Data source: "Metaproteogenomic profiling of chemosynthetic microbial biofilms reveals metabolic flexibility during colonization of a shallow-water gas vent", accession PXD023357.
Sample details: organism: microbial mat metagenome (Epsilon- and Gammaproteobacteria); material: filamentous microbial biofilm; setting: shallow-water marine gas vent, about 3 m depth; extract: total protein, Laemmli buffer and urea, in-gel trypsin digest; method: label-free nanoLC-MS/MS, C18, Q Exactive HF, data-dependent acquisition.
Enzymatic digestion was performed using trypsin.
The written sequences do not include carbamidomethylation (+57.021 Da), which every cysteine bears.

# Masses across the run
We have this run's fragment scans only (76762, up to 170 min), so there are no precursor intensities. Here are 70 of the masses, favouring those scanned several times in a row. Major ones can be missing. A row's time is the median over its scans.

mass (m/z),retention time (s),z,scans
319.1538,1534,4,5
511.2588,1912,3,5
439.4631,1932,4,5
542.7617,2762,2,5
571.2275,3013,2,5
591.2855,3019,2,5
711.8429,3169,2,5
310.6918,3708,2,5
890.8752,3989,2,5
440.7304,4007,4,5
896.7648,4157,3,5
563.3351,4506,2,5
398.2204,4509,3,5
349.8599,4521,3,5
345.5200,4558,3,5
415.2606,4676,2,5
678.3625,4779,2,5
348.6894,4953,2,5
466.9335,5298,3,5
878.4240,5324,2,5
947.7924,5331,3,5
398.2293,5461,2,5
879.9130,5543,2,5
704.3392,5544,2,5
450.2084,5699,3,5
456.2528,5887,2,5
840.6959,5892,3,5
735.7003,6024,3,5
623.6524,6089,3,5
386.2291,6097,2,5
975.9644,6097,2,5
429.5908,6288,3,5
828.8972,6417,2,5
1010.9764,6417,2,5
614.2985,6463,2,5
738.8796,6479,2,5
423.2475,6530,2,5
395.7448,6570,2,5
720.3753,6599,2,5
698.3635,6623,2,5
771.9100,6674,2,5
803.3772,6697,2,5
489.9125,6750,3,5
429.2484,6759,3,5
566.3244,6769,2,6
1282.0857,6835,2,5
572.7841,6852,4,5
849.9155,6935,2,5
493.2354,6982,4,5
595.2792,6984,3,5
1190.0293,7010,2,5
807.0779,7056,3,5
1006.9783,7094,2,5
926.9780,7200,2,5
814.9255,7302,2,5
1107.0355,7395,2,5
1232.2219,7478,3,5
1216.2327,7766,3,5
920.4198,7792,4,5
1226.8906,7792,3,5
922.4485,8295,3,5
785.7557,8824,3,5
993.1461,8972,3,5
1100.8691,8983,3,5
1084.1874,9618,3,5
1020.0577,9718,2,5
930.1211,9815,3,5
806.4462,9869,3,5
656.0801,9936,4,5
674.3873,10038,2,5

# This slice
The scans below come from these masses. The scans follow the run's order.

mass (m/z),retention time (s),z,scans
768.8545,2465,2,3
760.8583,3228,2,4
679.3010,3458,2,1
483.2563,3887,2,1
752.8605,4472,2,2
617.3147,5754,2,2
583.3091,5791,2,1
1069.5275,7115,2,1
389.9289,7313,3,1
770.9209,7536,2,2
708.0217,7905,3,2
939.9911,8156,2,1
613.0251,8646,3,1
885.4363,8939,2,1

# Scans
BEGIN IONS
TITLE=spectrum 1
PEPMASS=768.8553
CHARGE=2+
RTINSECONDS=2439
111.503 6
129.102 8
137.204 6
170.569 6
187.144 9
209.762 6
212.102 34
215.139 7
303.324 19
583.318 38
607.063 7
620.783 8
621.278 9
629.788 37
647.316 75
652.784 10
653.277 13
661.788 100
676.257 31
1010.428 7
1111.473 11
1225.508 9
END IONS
Interpretation: LTPNTM(+15.99)TDPM(+15.99)QQK, 0.90
Identified fragments: 661.788: y11++, 647.316: y5+, 583.318: y5-CH4SO+, 629.788: y11-CH4SO++, 212.102: internal PN, 676.257: internal PNTM(+15.99)TD, 653.277: y11-NH3++, 1111.473: y9+, 652.784: y11-H2O++, 187.144: a2+, 1225.508: y10+, 129.102: y1-H2O+, 1010.428: y8+, 215.139: b2+

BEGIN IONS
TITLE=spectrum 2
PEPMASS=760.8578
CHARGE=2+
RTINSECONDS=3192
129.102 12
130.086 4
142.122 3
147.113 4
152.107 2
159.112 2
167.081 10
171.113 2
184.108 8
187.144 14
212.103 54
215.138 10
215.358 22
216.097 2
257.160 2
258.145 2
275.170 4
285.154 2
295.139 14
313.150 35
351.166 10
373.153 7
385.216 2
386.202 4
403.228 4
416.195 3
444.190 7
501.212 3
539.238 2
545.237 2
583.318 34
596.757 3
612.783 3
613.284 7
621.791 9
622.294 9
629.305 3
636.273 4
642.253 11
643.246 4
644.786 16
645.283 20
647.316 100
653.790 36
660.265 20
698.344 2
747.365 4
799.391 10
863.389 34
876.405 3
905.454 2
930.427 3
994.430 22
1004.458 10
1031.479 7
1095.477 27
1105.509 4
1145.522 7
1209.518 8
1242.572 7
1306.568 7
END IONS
Compared with scan 1, this peptide measures about 16.00 Da lighter. Shared peaks include that scan's b2+ and y5+. Moved by the same mass, divided by the ion's charge: scan 1's y8+ to 994.430, y9+ to 1095.477, y10+ to 1209.518, y11++ to 653.790.
Interpretation: LTPNTMTDPM(+15.99)QQK, 0.99
Identified fragments: 647.316: y5+, 212.103: internal PN, 653.790: y11++, 313.150: internal TPN, 583.318: y5-CH4SO+, 863.389: y7+, 1095.477: y9+, 994.430: y8+, 645.283: y11-NH3++, 660.265: internal PNTMTD, 644.786: y11-H2O++, 187.144: a2+, 295.139: internal TPN-H2O, 129.102: y1-H2O+, 799.391: y7-CH4SO+, 215.138: b2+, 622.294: y11-CH4SO++ 13C, 621.791: y11-CH4SO++, 1209.518: y10+, 184.108: internal PN-CO, 1306.568: y11+, 1145.522: y10-CH4SO+, 444.190: internal PNTM, 1242.572: y11-CH4SO+, 373.153: internal PM(+15.99)Q, 1031.479: y9-CH4SO+, 403.228: y3+, 147.113: y1+, 130.086: y1-NH3+, 386.202: y3-NH3+, 275.170: y2+, 501.212: internal PM(+15.99)QQ, 930.427: y8-CH4SO+, 545.237: internal PNTMT, 258.145: y2-NH3+, 216.097: internal NT, 385.216: y3-H2O+, 698.344: y6-CH4SO+, 539.238: y9-H2O++, 257.160: y2-H2O+

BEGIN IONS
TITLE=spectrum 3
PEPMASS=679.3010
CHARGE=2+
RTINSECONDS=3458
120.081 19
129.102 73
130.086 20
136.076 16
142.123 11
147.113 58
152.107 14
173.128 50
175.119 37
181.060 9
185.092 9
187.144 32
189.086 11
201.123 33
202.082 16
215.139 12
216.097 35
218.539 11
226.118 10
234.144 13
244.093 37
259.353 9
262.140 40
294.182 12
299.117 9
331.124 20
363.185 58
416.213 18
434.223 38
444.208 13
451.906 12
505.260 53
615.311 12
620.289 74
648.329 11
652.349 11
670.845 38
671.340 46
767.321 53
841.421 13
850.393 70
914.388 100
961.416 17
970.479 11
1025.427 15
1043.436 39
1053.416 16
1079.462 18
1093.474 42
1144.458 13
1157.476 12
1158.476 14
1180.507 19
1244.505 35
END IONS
Interpretation: LSNEFM(+15.99)DAATDK, 0.99
Identified fragments: 914.388: y8+, 620.289: y6+, 129.102: y1-H2O+, 850.393: y8-CH4SO+, 147.113: y1+, 363.185: y3+, 767.321: y7+, 505.260: y5+, 173.128: a2+, 1093.474: y10-CH4SO+, 262.140: y2+, 1043.436: y9+, 434.223: y4+, 244.093: internal NE, 216.097: internal NE-CO, 1244.505: y11+, 201.123: b2+, 130.086: y1-NH3+, 331.124: internal SNE, 1180.507: y11-CH4SO+, 120.081: Imm-F, 416.213: y4-H2O+, 202.082: internal SN, 1025.427: y9-H2O+, 1158.476: y10+ 13C, 444.208: b4+, 1157.476: y10+

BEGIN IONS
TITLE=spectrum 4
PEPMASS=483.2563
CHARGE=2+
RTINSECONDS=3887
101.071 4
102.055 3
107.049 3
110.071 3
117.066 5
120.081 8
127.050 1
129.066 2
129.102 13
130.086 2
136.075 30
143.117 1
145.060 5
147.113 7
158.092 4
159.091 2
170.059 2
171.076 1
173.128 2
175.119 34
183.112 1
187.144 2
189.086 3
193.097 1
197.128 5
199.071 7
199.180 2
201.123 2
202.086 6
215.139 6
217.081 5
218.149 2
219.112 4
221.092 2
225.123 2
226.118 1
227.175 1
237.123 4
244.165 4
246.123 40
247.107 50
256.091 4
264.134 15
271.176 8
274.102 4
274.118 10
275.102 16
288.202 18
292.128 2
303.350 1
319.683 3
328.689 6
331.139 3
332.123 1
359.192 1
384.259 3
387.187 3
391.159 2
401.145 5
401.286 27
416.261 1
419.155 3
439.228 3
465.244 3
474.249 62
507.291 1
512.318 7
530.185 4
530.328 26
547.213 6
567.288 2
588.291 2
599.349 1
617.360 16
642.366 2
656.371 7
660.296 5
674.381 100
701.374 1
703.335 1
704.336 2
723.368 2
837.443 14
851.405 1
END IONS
Interpretation: QYGSEILR, 0.99
Identified fragments: 674.381: y6+, 474.249: prec-H2O++, 175.119: y1+, 136.075: Imm-Y, 401.286: y3+, 530.328: y4+, 288.202: y2+, 617.360: y5+, 275.102: b2-NH3+, 264.134: a2+, 837.443: y7+, 274.118: b2-H2O+, 271.176: y2-NH3+, 199.071: internal SE-H2O, 656.371: y6-H2O+, 512.318: y4-H2O+, 328.689: y6-H2O++, 547.213: b5-H2O+, 660.296: b6-H2O+, 217.081: internal SE, 145.060: internal GS, 117.066: internal GS-CO, 274.102: internal GSE, 256.091: internal GSE-H2O, 101.071: a1+, 158.092: y1-NH3+, 102.055: Imm-E, 419.155: b4-NH3+, 387.187: internal GSEI, 331.139: b3-H2O+, 384.259: y3-NH3+, 189.086: internal SE-CO, 199.180: internal IL-CO, 221.092: internal YG, 292.128: b2+, 193.097: internal YG-CO, 227.175: internal IL, 127.050: internal GS-H2O, 332.123: b3-NH3+, 599.349: y5-H2O+

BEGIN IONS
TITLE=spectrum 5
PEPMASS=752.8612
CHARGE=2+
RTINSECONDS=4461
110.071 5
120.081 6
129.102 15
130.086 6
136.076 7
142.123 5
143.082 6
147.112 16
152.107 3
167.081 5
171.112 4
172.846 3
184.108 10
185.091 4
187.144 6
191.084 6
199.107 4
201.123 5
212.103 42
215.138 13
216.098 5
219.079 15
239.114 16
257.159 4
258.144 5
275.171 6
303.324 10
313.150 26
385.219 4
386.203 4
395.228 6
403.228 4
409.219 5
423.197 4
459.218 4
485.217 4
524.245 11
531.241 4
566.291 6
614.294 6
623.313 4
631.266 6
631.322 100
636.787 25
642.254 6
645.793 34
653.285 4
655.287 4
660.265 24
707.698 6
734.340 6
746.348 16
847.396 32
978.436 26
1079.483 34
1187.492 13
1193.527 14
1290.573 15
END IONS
Compared with scan 2, this peptide measures about 15.99 Da lighter. Shared peaks include scan 2's b2+, y1+, y2+ and y3+. Moved by the same mass: scan 2's y5+ to 631.322, y7+ to 847.396, y8+ to 978.436, y9+ to 1079.483, y10+ to 1193.527.
Interpretation: LTPNTMTDPMQQK, 0.99
Identified fragments: 631.322: y5+, 212.103: internal PN, 1079.483: y9+, 645.793: y11++, 847.396: y7+, 978.436: y8+, 313.150: internal TPN, 636.787: y11-H2O++, 660.265: internal PNTMTD, 147.112: y1+, 746.348: y6+, 1290.573: y11+, 129.102: y1-H2O+, 1193.527: y10+, 215.138: b2+, 184.108: internal PN-CO, 614.294: y5-NH3+, 187.144: a2+, 275.171: y2+, 130.086: y1-NH3+, 258.144: y2-NH3+, 216.098: internal NT, 257.159: y2-H2O+, 485.217: internal PMQQ, 385.219: y3-H2O+, 171.112: internal TP-CO, 386.203: y3-NH3+, 403.228: y3+, 531.241: y9-H2O++, 199.107: internal TP

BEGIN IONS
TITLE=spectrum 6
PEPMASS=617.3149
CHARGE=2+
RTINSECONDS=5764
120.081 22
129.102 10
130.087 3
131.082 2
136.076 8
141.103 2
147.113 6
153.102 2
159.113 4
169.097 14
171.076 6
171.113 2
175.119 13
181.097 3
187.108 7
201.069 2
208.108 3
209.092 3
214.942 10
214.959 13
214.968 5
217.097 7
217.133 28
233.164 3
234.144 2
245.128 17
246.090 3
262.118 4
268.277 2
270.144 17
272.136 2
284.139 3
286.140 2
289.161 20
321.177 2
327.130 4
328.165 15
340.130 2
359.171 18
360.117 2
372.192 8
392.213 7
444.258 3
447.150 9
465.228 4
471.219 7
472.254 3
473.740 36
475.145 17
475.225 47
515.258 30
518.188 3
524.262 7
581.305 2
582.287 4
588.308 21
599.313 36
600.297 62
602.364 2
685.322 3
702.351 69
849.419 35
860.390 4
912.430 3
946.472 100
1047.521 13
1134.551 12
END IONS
Interpretation: VSTPFNINEGR, 0.99
Identified fragments: 946.472: y8+, 702.351: y6+, 475.225: y4+, 473.740: y8++, 849.419: y7+, 515.258: y9-H2O++, 217.133: internal PF-CO, 120.081: Imm-F, 588.308: y5+, 359.171: internal PFN, 245.128: internal PF, 270.144: b3-H2O+, 169.097: b2-H2O+, 175.119: y1+, 1047.521: y9+, 1134.551: y10+, 471.219: internal NINE, 524.262: y9++, 187.108: b2+, 465.228: y8-NH3++, 262.118: internal FN, 159.113: a2+, 685.322: y6-NH3+, 472.254: internal PFNI, 286.140: internal STP

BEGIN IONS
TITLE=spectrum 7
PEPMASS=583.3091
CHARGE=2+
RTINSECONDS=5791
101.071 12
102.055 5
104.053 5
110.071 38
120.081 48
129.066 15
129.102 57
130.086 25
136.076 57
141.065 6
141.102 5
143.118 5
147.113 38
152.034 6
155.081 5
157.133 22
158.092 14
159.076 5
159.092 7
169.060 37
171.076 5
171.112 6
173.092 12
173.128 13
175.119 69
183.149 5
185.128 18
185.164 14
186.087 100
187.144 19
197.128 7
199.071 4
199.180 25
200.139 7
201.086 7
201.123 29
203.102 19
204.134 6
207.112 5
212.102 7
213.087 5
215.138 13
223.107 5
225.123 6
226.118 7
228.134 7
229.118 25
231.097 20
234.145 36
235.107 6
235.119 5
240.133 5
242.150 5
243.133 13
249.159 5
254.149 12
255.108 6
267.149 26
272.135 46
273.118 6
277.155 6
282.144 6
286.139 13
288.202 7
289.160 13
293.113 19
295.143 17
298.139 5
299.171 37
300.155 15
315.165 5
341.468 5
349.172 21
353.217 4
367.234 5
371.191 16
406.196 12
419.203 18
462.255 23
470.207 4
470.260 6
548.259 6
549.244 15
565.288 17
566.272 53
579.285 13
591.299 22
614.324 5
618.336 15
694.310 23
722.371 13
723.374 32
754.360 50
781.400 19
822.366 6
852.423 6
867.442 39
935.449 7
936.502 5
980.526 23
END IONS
Interpretation: GQLLYEIDSK, 0.50; or GQILYEIDSK, 0.50
The sequence fits with Ile and with Leu.
Identified fragments (first sequence): 186.087: b2+, 129.102: y1-H2O+, 136.076: Imm-Y, 754.360: y6+, 867.442: y7+, 147.113: y1+, 299.171: b3+, 169.060: b2-NH3+, 234.145: y2+, 130.086: y1-NH3+, 980.526: y8+, 462.255: y4+, 591.299: y5+, 349.172: y3+, 158.092: a2+, 406.196: internal LYE, 101.071: Imm-Q, 282.144: b3-NH3+, 102.055: Imm-E

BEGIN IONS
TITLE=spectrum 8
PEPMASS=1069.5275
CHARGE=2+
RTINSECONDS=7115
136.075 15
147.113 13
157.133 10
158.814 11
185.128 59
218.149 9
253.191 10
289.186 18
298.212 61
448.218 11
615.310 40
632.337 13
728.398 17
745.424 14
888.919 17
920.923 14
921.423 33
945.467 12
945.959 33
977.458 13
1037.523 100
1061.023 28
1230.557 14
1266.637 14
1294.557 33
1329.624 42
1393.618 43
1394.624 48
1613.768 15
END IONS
Interpretation: ALLYGNIVEEEEAM(+15.99)RDAAK, 0.90
Identified fragments: 1037.523: prec-CH4SO++, 298.212: b3+, 185.128: b2+, 1394.624: y12+ 13C, 1393.618: y12+, 1329.624: y12-CH4SO+, 615.310: b6-NH3+, 1294.557: y11+, 1061.023: prec-NH3++, 289.186: y3+, 888.919: y16-CH4SO++, 728.398: b7-NH3+, 1613.768: y15-CH4SO+, 136.075: Imm-Y, 920.923: y16++, 1230.557: y11-CH4SO+, 745.424: b7+, 632.337: b6+, 977.458: y17++, 147.113: y1+, 945.467: y17-CH4SO++, 448.218: internal LYGN, 157.133: a2+, 218.149: y2+

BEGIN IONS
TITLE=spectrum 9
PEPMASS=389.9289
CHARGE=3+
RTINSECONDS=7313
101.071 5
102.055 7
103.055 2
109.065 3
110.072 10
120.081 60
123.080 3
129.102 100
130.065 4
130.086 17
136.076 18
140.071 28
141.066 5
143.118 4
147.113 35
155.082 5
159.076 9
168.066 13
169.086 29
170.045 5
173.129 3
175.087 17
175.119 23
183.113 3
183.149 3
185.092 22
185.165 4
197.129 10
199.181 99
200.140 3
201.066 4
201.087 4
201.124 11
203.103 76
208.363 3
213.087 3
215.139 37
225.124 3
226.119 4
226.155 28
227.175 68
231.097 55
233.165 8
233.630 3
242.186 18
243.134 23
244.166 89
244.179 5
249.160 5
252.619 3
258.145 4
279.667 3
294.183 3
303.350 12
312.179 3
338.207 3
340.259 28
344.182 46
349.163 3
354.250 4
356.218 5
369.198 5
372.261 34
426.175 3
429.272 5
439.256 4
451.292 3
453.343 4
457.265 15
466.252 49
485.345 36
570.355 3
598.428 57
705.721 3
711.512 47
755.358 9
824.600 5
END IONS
Interpretation: TELIILIKPK, 0.99
Identified fragments: 129.102: y1-H2O+, 244.166: y2+, 203.103: a2+, 598.428: y5+, 231.097: b2+, 711.512: y6+, 344.182: b3+, 485.345: y4+, 147.113: y1+, 372.261: y3+, 340.259: internal LII, 226.155: y2-H2O+, 130.086: y1-NH3+, 457.265: b4+, 102.055: Imm-E, 429.272: a4+, 356.218: internal ELI, 824.600: y7+, 453.343: internal LIIL, 354.250: y3-H2O+, 439.256: b4-H2O+, 213.087: b2-H2O+, 338.207: internal ELI-H2O, 570.355: b5+

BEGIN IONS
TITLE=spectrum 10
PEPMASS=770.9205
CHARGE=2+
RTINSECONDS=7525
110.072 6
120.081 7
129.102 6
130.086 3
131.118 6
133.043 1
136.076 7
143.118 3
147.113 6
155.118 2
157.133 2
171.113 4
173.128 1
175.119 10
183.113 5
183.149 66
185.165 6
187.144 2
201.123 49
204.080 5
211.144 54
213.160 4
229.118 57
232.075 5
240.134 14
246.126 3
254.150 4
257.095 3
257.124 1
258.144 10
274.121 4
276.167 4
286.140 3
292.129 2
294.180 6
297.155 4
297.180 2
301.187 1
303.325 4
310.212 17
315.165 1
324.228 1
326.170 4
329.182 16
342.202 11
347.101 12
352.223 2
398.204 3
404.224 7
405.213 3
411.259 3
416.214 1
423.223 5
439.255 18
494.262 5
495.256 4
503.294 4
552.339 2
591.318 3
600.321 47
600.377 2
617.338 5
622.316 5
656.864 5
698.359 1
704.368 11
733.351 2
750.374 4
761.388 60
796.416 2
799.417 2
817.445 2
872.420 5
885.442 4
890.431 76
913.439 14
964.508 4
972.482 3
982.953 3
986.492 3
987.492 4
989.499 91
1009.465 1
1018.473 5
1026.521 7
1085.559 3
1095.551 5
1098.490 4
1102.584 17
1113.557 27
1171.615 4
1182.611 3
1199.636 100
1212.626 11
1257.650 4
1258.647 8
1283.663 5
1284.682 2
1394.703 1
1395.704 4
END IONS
Interpretation: DLLPIVEGSNVQTR, 0.99
Identified fragments: 1199.636: y11+, 989.499: y9+, 890.431: y8+, 183.149: internal LP-CO, 761.388: y7+, 229.118: b2+, 211.144: internal LP, 201.123: a2+, 600.321: y11++, 439.255: b4+, 1102.584: y10+, 310.212: internal PIV, 329.182: internal VQT, 704.368: y6+, 342.202: b3+, 175.119: y1+, 404.224: y3+, 185.165: internal IV-CO, 617.338: y5+, 656.864: y12++, 872.420: y8-H2O+, 503.294: y4+, 213.160: internal IV, 276.167: y2+, 495.256: y9++, 411.259: a4+, 1085.559: y10-NH3+, 1182.611: y11-NH3+, 591.318: y11-H2O++, 972.482: y9-NH3+, 286.140: internal VEG, 552.339: b5+, 324.228: internal LLP
Further peaks fit a co-eluting peptide: ICACGTSYHSALTASYLFER (3+), giving 274.121: b2+, 885.442: y7+, 986.492: y8+, 1257.650: y11+, 1394.703: y12+

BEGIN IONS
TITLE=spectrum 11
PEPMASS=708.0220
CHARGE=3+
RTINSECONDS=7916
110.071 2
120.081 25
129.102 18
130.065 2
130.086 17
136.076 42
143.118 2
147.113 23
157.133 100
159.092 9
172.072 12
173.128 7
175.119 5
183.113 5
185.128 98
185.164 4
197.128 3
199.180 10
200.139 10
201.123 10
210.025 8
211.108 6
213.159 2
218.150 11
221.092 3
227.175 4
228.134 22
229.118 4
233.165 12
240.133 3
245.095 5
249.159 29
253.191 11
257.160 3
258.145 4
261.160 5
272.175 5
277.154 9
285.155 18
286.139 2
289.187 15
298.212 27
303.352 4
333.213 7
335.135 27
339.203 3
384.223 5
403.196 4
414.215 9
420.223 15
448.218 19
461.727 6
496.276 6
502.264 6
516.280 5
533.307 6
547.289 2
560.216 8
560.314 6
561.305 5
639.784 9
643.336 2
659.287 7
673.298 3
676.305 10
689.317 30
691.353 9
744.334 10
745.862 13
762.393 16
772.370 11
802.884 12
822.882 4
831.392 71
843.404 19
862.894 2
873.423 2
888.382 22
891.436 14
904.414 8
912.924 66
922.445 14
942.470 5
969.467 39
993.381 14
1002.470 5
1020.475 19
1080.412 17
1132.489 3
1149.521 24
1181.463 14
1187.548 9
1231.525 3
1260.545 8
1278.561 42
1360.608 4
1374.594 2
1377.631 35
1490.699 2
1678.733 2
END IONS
Against scan 8, the neutral mass is about 16.00 Da lighter. Recurring here: scan 8's b2+, b3+, y1+, y2+ and y3+. Shifted by that mass, divided by the ion's charge: that scan's y11+ to 1278.561, y12+ to 1377.631, y16++ to 912.924, y17++ to 969.467.
Interpretation: ALLYGNIVEEEEAMRDAAK, 0.99
Identified fragments: 157.133: a2+, 185.128: b2+, 831.392: y15++, 912.924: y16++, 136.076: Imm-Y, 1278.561: y11+, 969.467: y17++, 1377.631: y12+, 689.317: y12++, 249.159: internal LY-CO, 298.212: b3+, 335.135: internal YGN, 1149.521: y10+, 147.113: y1+, 228.134: internal NI, 448.218: internal LYGN, 1020.475: y9+, 285.155: internal GNI, 129.102: y1-H2O+, 130.086: y1-NH3+, 762.393: y7+, 289.187: y3+, 891.436: y8+, 745.862: y13++, 802.884: y14++, 172.072: internal GN, 218.150: y2+, 199.180: internal LL-CO, 201.123: y2-NH3+, 200.139: y2-H2O+, 277.154: internal LY, 691.353: y6+, 639.784: y11++, 1260.545: y11-H2O+, 904.414: y16-NH3++, 560.314: y5+, 211.108: internal VE-H2O, 1002.470: y9-H2O+, 384.223: internal GNIV, 1360.608: y12-NH3+, 229.118: internal VE, 822.882: y15-NH3++, 185.164: internal IV-CO, 227.175: internal LL, 221.092: internal YG, 1132.489: y10-NH3+, 873.423: y8-H2O+, 213.159: internal IV

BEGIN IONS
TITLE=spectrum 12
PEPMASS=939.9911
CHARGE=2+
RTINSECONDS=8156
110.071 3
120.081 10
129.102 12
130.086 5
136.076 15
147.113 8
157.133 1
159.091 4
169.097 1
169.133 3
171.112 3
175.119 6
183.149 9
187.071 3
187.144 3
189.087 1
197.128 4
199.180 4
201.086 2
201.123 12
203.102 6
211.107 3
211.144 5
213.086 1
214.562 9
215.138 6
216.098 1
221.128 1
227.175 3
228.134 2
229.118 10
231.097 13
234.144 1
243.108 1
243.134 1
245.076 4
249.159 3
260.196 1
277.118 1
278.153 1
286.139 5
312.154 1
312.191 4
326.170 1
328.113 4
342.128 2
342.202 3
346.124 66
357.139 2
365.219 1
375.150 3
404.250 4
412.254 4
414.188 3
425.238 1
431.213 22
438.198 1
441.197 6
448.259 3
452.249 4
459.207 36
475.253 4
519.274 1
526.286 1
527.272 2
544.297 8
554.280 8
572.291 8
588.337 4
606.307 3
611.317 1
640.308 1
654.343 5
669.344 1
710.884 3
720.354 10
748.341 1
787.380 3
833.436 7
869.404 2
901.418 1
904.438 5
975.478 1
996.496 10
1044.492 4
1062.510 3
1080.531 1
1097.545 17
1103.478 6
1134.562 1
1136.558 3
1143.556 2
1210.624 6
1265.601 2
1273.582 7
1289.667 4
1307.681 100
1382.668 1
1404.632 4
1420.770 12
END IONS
Interpretation: TEDILPITYINSDASVK, 0.99
Identified fragments: 1307.681: y12+, 346.124: b3+, 459.207: b4+, 431.213: a4+, 1097.545: y10+, 136.076: Imm-Y, 231.097: b2+, 201.123: internal DI-CO, 1420.770: y13+, 129.102: y1-H2O+, 720.354: y7+, 996.496: y9+, 229.118: internal DI, 183.149: internal LP-CO, 544.297: a5+, 572.291: b5+, 554.280: b5-H2O+, 147.113: y1+, 833.436: y8+, 441.197: b4-H2O+, 215.138: internal IT, 203.102: a2+, 1210.624: y11+, 130.086: y1-NH3+, 654.343: y12++, 211.144: internal LP, 245.076: internal ED, 475.253: internal PITY, 328.113: b3-H2O+, 1289.667: y12-H2O+, 312.191: internal PIT, 199.180: internal IL-CO, 588.337: internal PITYI, 197.128: internal IT-H2O, 404.250: y4+, 606.307: y6+, 227.175: internal IL, 187.144: internal IT-CO, 342.202: internal DIL, 187.071: internal DA, 710.884: y13++, 228.134: internal IN, 519.274: y5+, 213.086: b2-H2O+, 669.344: b6+
Further peaks fit a co-eluting peptide: STGEVMGISDNFGMSFAK (2+), giving 189.087: b2+, 365.219: y3+, 375.150: b4+, 452.249: y4+, 640.308: y6+, 787.380: y7+, 901.418: y8+, 1103.478: y10+, 1273.582: y12+, 1404.632: y13+

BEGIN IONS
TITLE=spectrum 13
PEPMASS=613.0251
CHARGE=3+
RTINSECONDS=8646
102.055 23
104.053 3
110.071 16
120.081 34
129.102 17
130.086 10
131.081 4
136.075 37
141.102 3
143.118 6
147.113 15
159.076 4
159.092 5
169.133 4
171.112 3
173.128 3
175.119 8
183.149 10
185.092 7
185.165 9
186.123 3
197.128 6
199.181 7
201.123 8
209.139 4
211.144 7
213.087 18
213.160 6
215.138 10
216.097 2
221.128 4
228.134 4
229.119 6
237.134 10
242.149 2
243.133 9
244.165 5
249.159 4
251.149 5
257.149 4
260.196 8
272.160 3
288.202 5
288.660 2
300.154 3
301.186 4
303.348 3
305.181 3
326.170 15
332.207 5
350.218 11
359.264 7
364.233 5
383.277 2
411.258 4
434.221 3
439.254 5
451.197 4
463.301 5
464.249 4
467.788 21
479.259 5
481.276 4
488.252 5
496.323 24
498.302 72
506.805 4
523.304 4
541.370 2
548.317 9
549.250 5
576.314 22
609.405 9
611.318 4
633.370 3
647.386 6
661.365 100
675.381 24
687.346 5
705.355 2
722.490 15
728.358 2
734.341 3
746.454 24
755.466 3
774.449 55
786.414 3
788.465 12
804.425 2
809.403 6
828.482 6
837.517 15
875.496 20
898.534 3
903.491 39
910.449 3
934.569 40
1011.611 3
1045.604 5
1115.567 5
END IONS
Interpretation: RLLDYLEPDLIHVLK, 0.99
Identified fragments: 661.365: b5+, 498.302: b4+, 774.449: b6+, 934.569: y8+, 903.491: b7+, 136.075: Imm-Y, 496.323: y4+, 675.381: internal PDLIHV, 746.454: a6+, 102.055: Imm-E, 576.314: internal PDLIH, 467.788: y8++, 875.496: a7+, 213.087: internal PD, 129.102: y1-H2O+, 110.071: Imm-H, 147.113: y1+, 837.517: y7+, 326.170: internal PDL, 722.490: y6+, 350.218: internal IHV, 237.134: internal HV, 215.138: internal LE-CO, 130.086: y1-NH3+, 185.165: internal VL-CO, 243.133: internal LE, 609.405: y5+, 260.196: y2+, 201.123: internal LD-CO, 185.092: internal PD-CO, 359.264: y3+, 229.119: internal LD, 213.160: internal VL, 1045.604: y9-H2O+, 463.301: internal LIHV, 251.149: internal IH, 1115.567: b9+, 479.259: internal DLIH, 364.233: internal LIH, 439.254: internal PDLI, 523.304: y9-H2O++, 481.276: b4-NH3+, 209.139: internal HV-CO, 633.370: a5+, 383.277: b3+
Further peaks fit a co-eluting peptide: LGAM(+15.99)VPLDLTFIDETGK (3+), giving 171.112: b2+, 242.149: b3+, 305.181: y3+, 434.221: y4+, 488.252: b5+, 549.250: y5+, 809.403: y7+, 910.449: y8+

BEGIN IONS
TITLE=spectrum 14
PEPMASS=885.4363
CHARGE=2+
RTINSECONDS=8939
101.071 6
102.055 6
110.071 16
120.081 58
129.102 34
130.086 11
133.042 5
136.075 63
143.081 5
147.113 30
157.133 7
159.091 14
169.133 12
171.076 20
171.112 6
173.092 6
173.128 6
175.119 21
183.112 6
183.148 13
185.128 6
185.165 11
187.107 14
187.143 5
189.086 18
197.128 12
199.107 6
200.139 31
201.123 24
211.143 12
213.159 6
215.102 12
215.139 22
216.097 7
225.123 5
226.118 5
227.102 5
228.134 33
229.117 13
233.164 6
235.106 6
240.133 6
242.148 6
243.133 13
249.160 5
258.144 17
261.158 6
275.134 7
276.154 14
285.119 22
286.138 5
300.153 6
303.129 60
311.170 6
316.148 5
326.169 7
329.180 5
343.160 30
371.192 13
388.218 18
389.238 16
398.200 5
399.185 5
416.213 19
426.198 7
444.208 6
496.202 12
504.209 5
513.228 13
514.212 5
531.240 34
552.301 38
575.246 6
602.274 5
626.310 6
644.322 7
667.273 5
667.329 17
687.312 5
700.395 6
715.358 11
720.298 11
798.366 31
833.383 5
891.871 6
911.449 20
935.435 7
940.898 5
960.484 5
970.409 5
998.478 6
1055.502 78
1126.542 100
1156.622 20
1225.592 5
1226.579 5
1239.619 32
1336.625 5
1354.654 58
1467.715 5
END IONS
Interpretation: STNLDIAGSIMDYIEK, 0.99
Identified fragments: 1126.542: y10+, 1055.502: y9+, 136.075: Imm-Y, 303.129: b3+, 1354.654: y12+, 552.301: y4+, 129.102: y1-H2O+, 531.240: b5+, 228.134: internal NL, 1239.619: y11+, 798.366: y6+, 200.139: internal NL-CO, 343.160: internal NLD, 147.113: y1+, 201.123: internal SI, 285.119: b3-H2O+, 215.139: internal IE-CO, 171.076: b2-H2O+, 911.449: y7+, 416.213: b4+, 189.086: b2+, 388.218: a4+, 258.144: y2-H2O+, 667.329: y5+, 389.238: y3+, 276.154: y2+, 229.117: internal LD, 513.228: b5-H2O+, 243.133: internal IE, 715.358: b7+, 130.086: y1-NH3+, 216.097: internal TN, 644.322: b6+, 275.134: a3+, 157.133: internal IA-CO, 242.148: internal IAG, 173.128: internal SI-CO, 102.055: Imm-E, 311.170: internal TNL-H2O, 183.112: internal SI-H2O, 998.478: y8+, 626.310: b6-H2O+, 300.153: internal DIA, 185.128: internal IA, 444.208: internal TNLD, 398.200: b4-H2O+, 329.180: internal TNL, 514.212: b5-NH3+, 399.185: b4-NH3+, 225.123: internal IE-H2O

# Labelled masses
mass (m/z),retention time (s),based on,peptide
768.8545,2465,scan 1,LTPNTM(+15.99)TDPM(+15.99)QQK
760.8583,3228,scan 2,LTPNTMTDPM(+15.99)QQK
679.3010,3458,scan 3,LSNEFM(+15.99)DAATDK
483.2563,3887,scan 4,QYGSEILR
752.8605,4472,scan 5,LTPNTMTDPMQQK
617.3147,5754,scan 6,VSTPFNINEGR
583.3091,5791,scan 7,GQLLYEIDSK (I or L uncertain)
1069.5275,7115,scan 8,ALLYGNIVEEEEAM(+15.99)RDAAK
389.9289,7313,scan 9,TELIILIKPK
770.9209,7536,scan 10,DLLPIVEGSNVQTR
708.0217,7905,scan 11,ALLYGNIVEEEEAMRDAAK
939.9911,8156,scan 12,TEDILPITYINSDASVK
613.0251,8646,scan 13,RLLDYLEPDLIHVLK
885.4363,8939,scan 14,STNLDIAGSIMDYIEK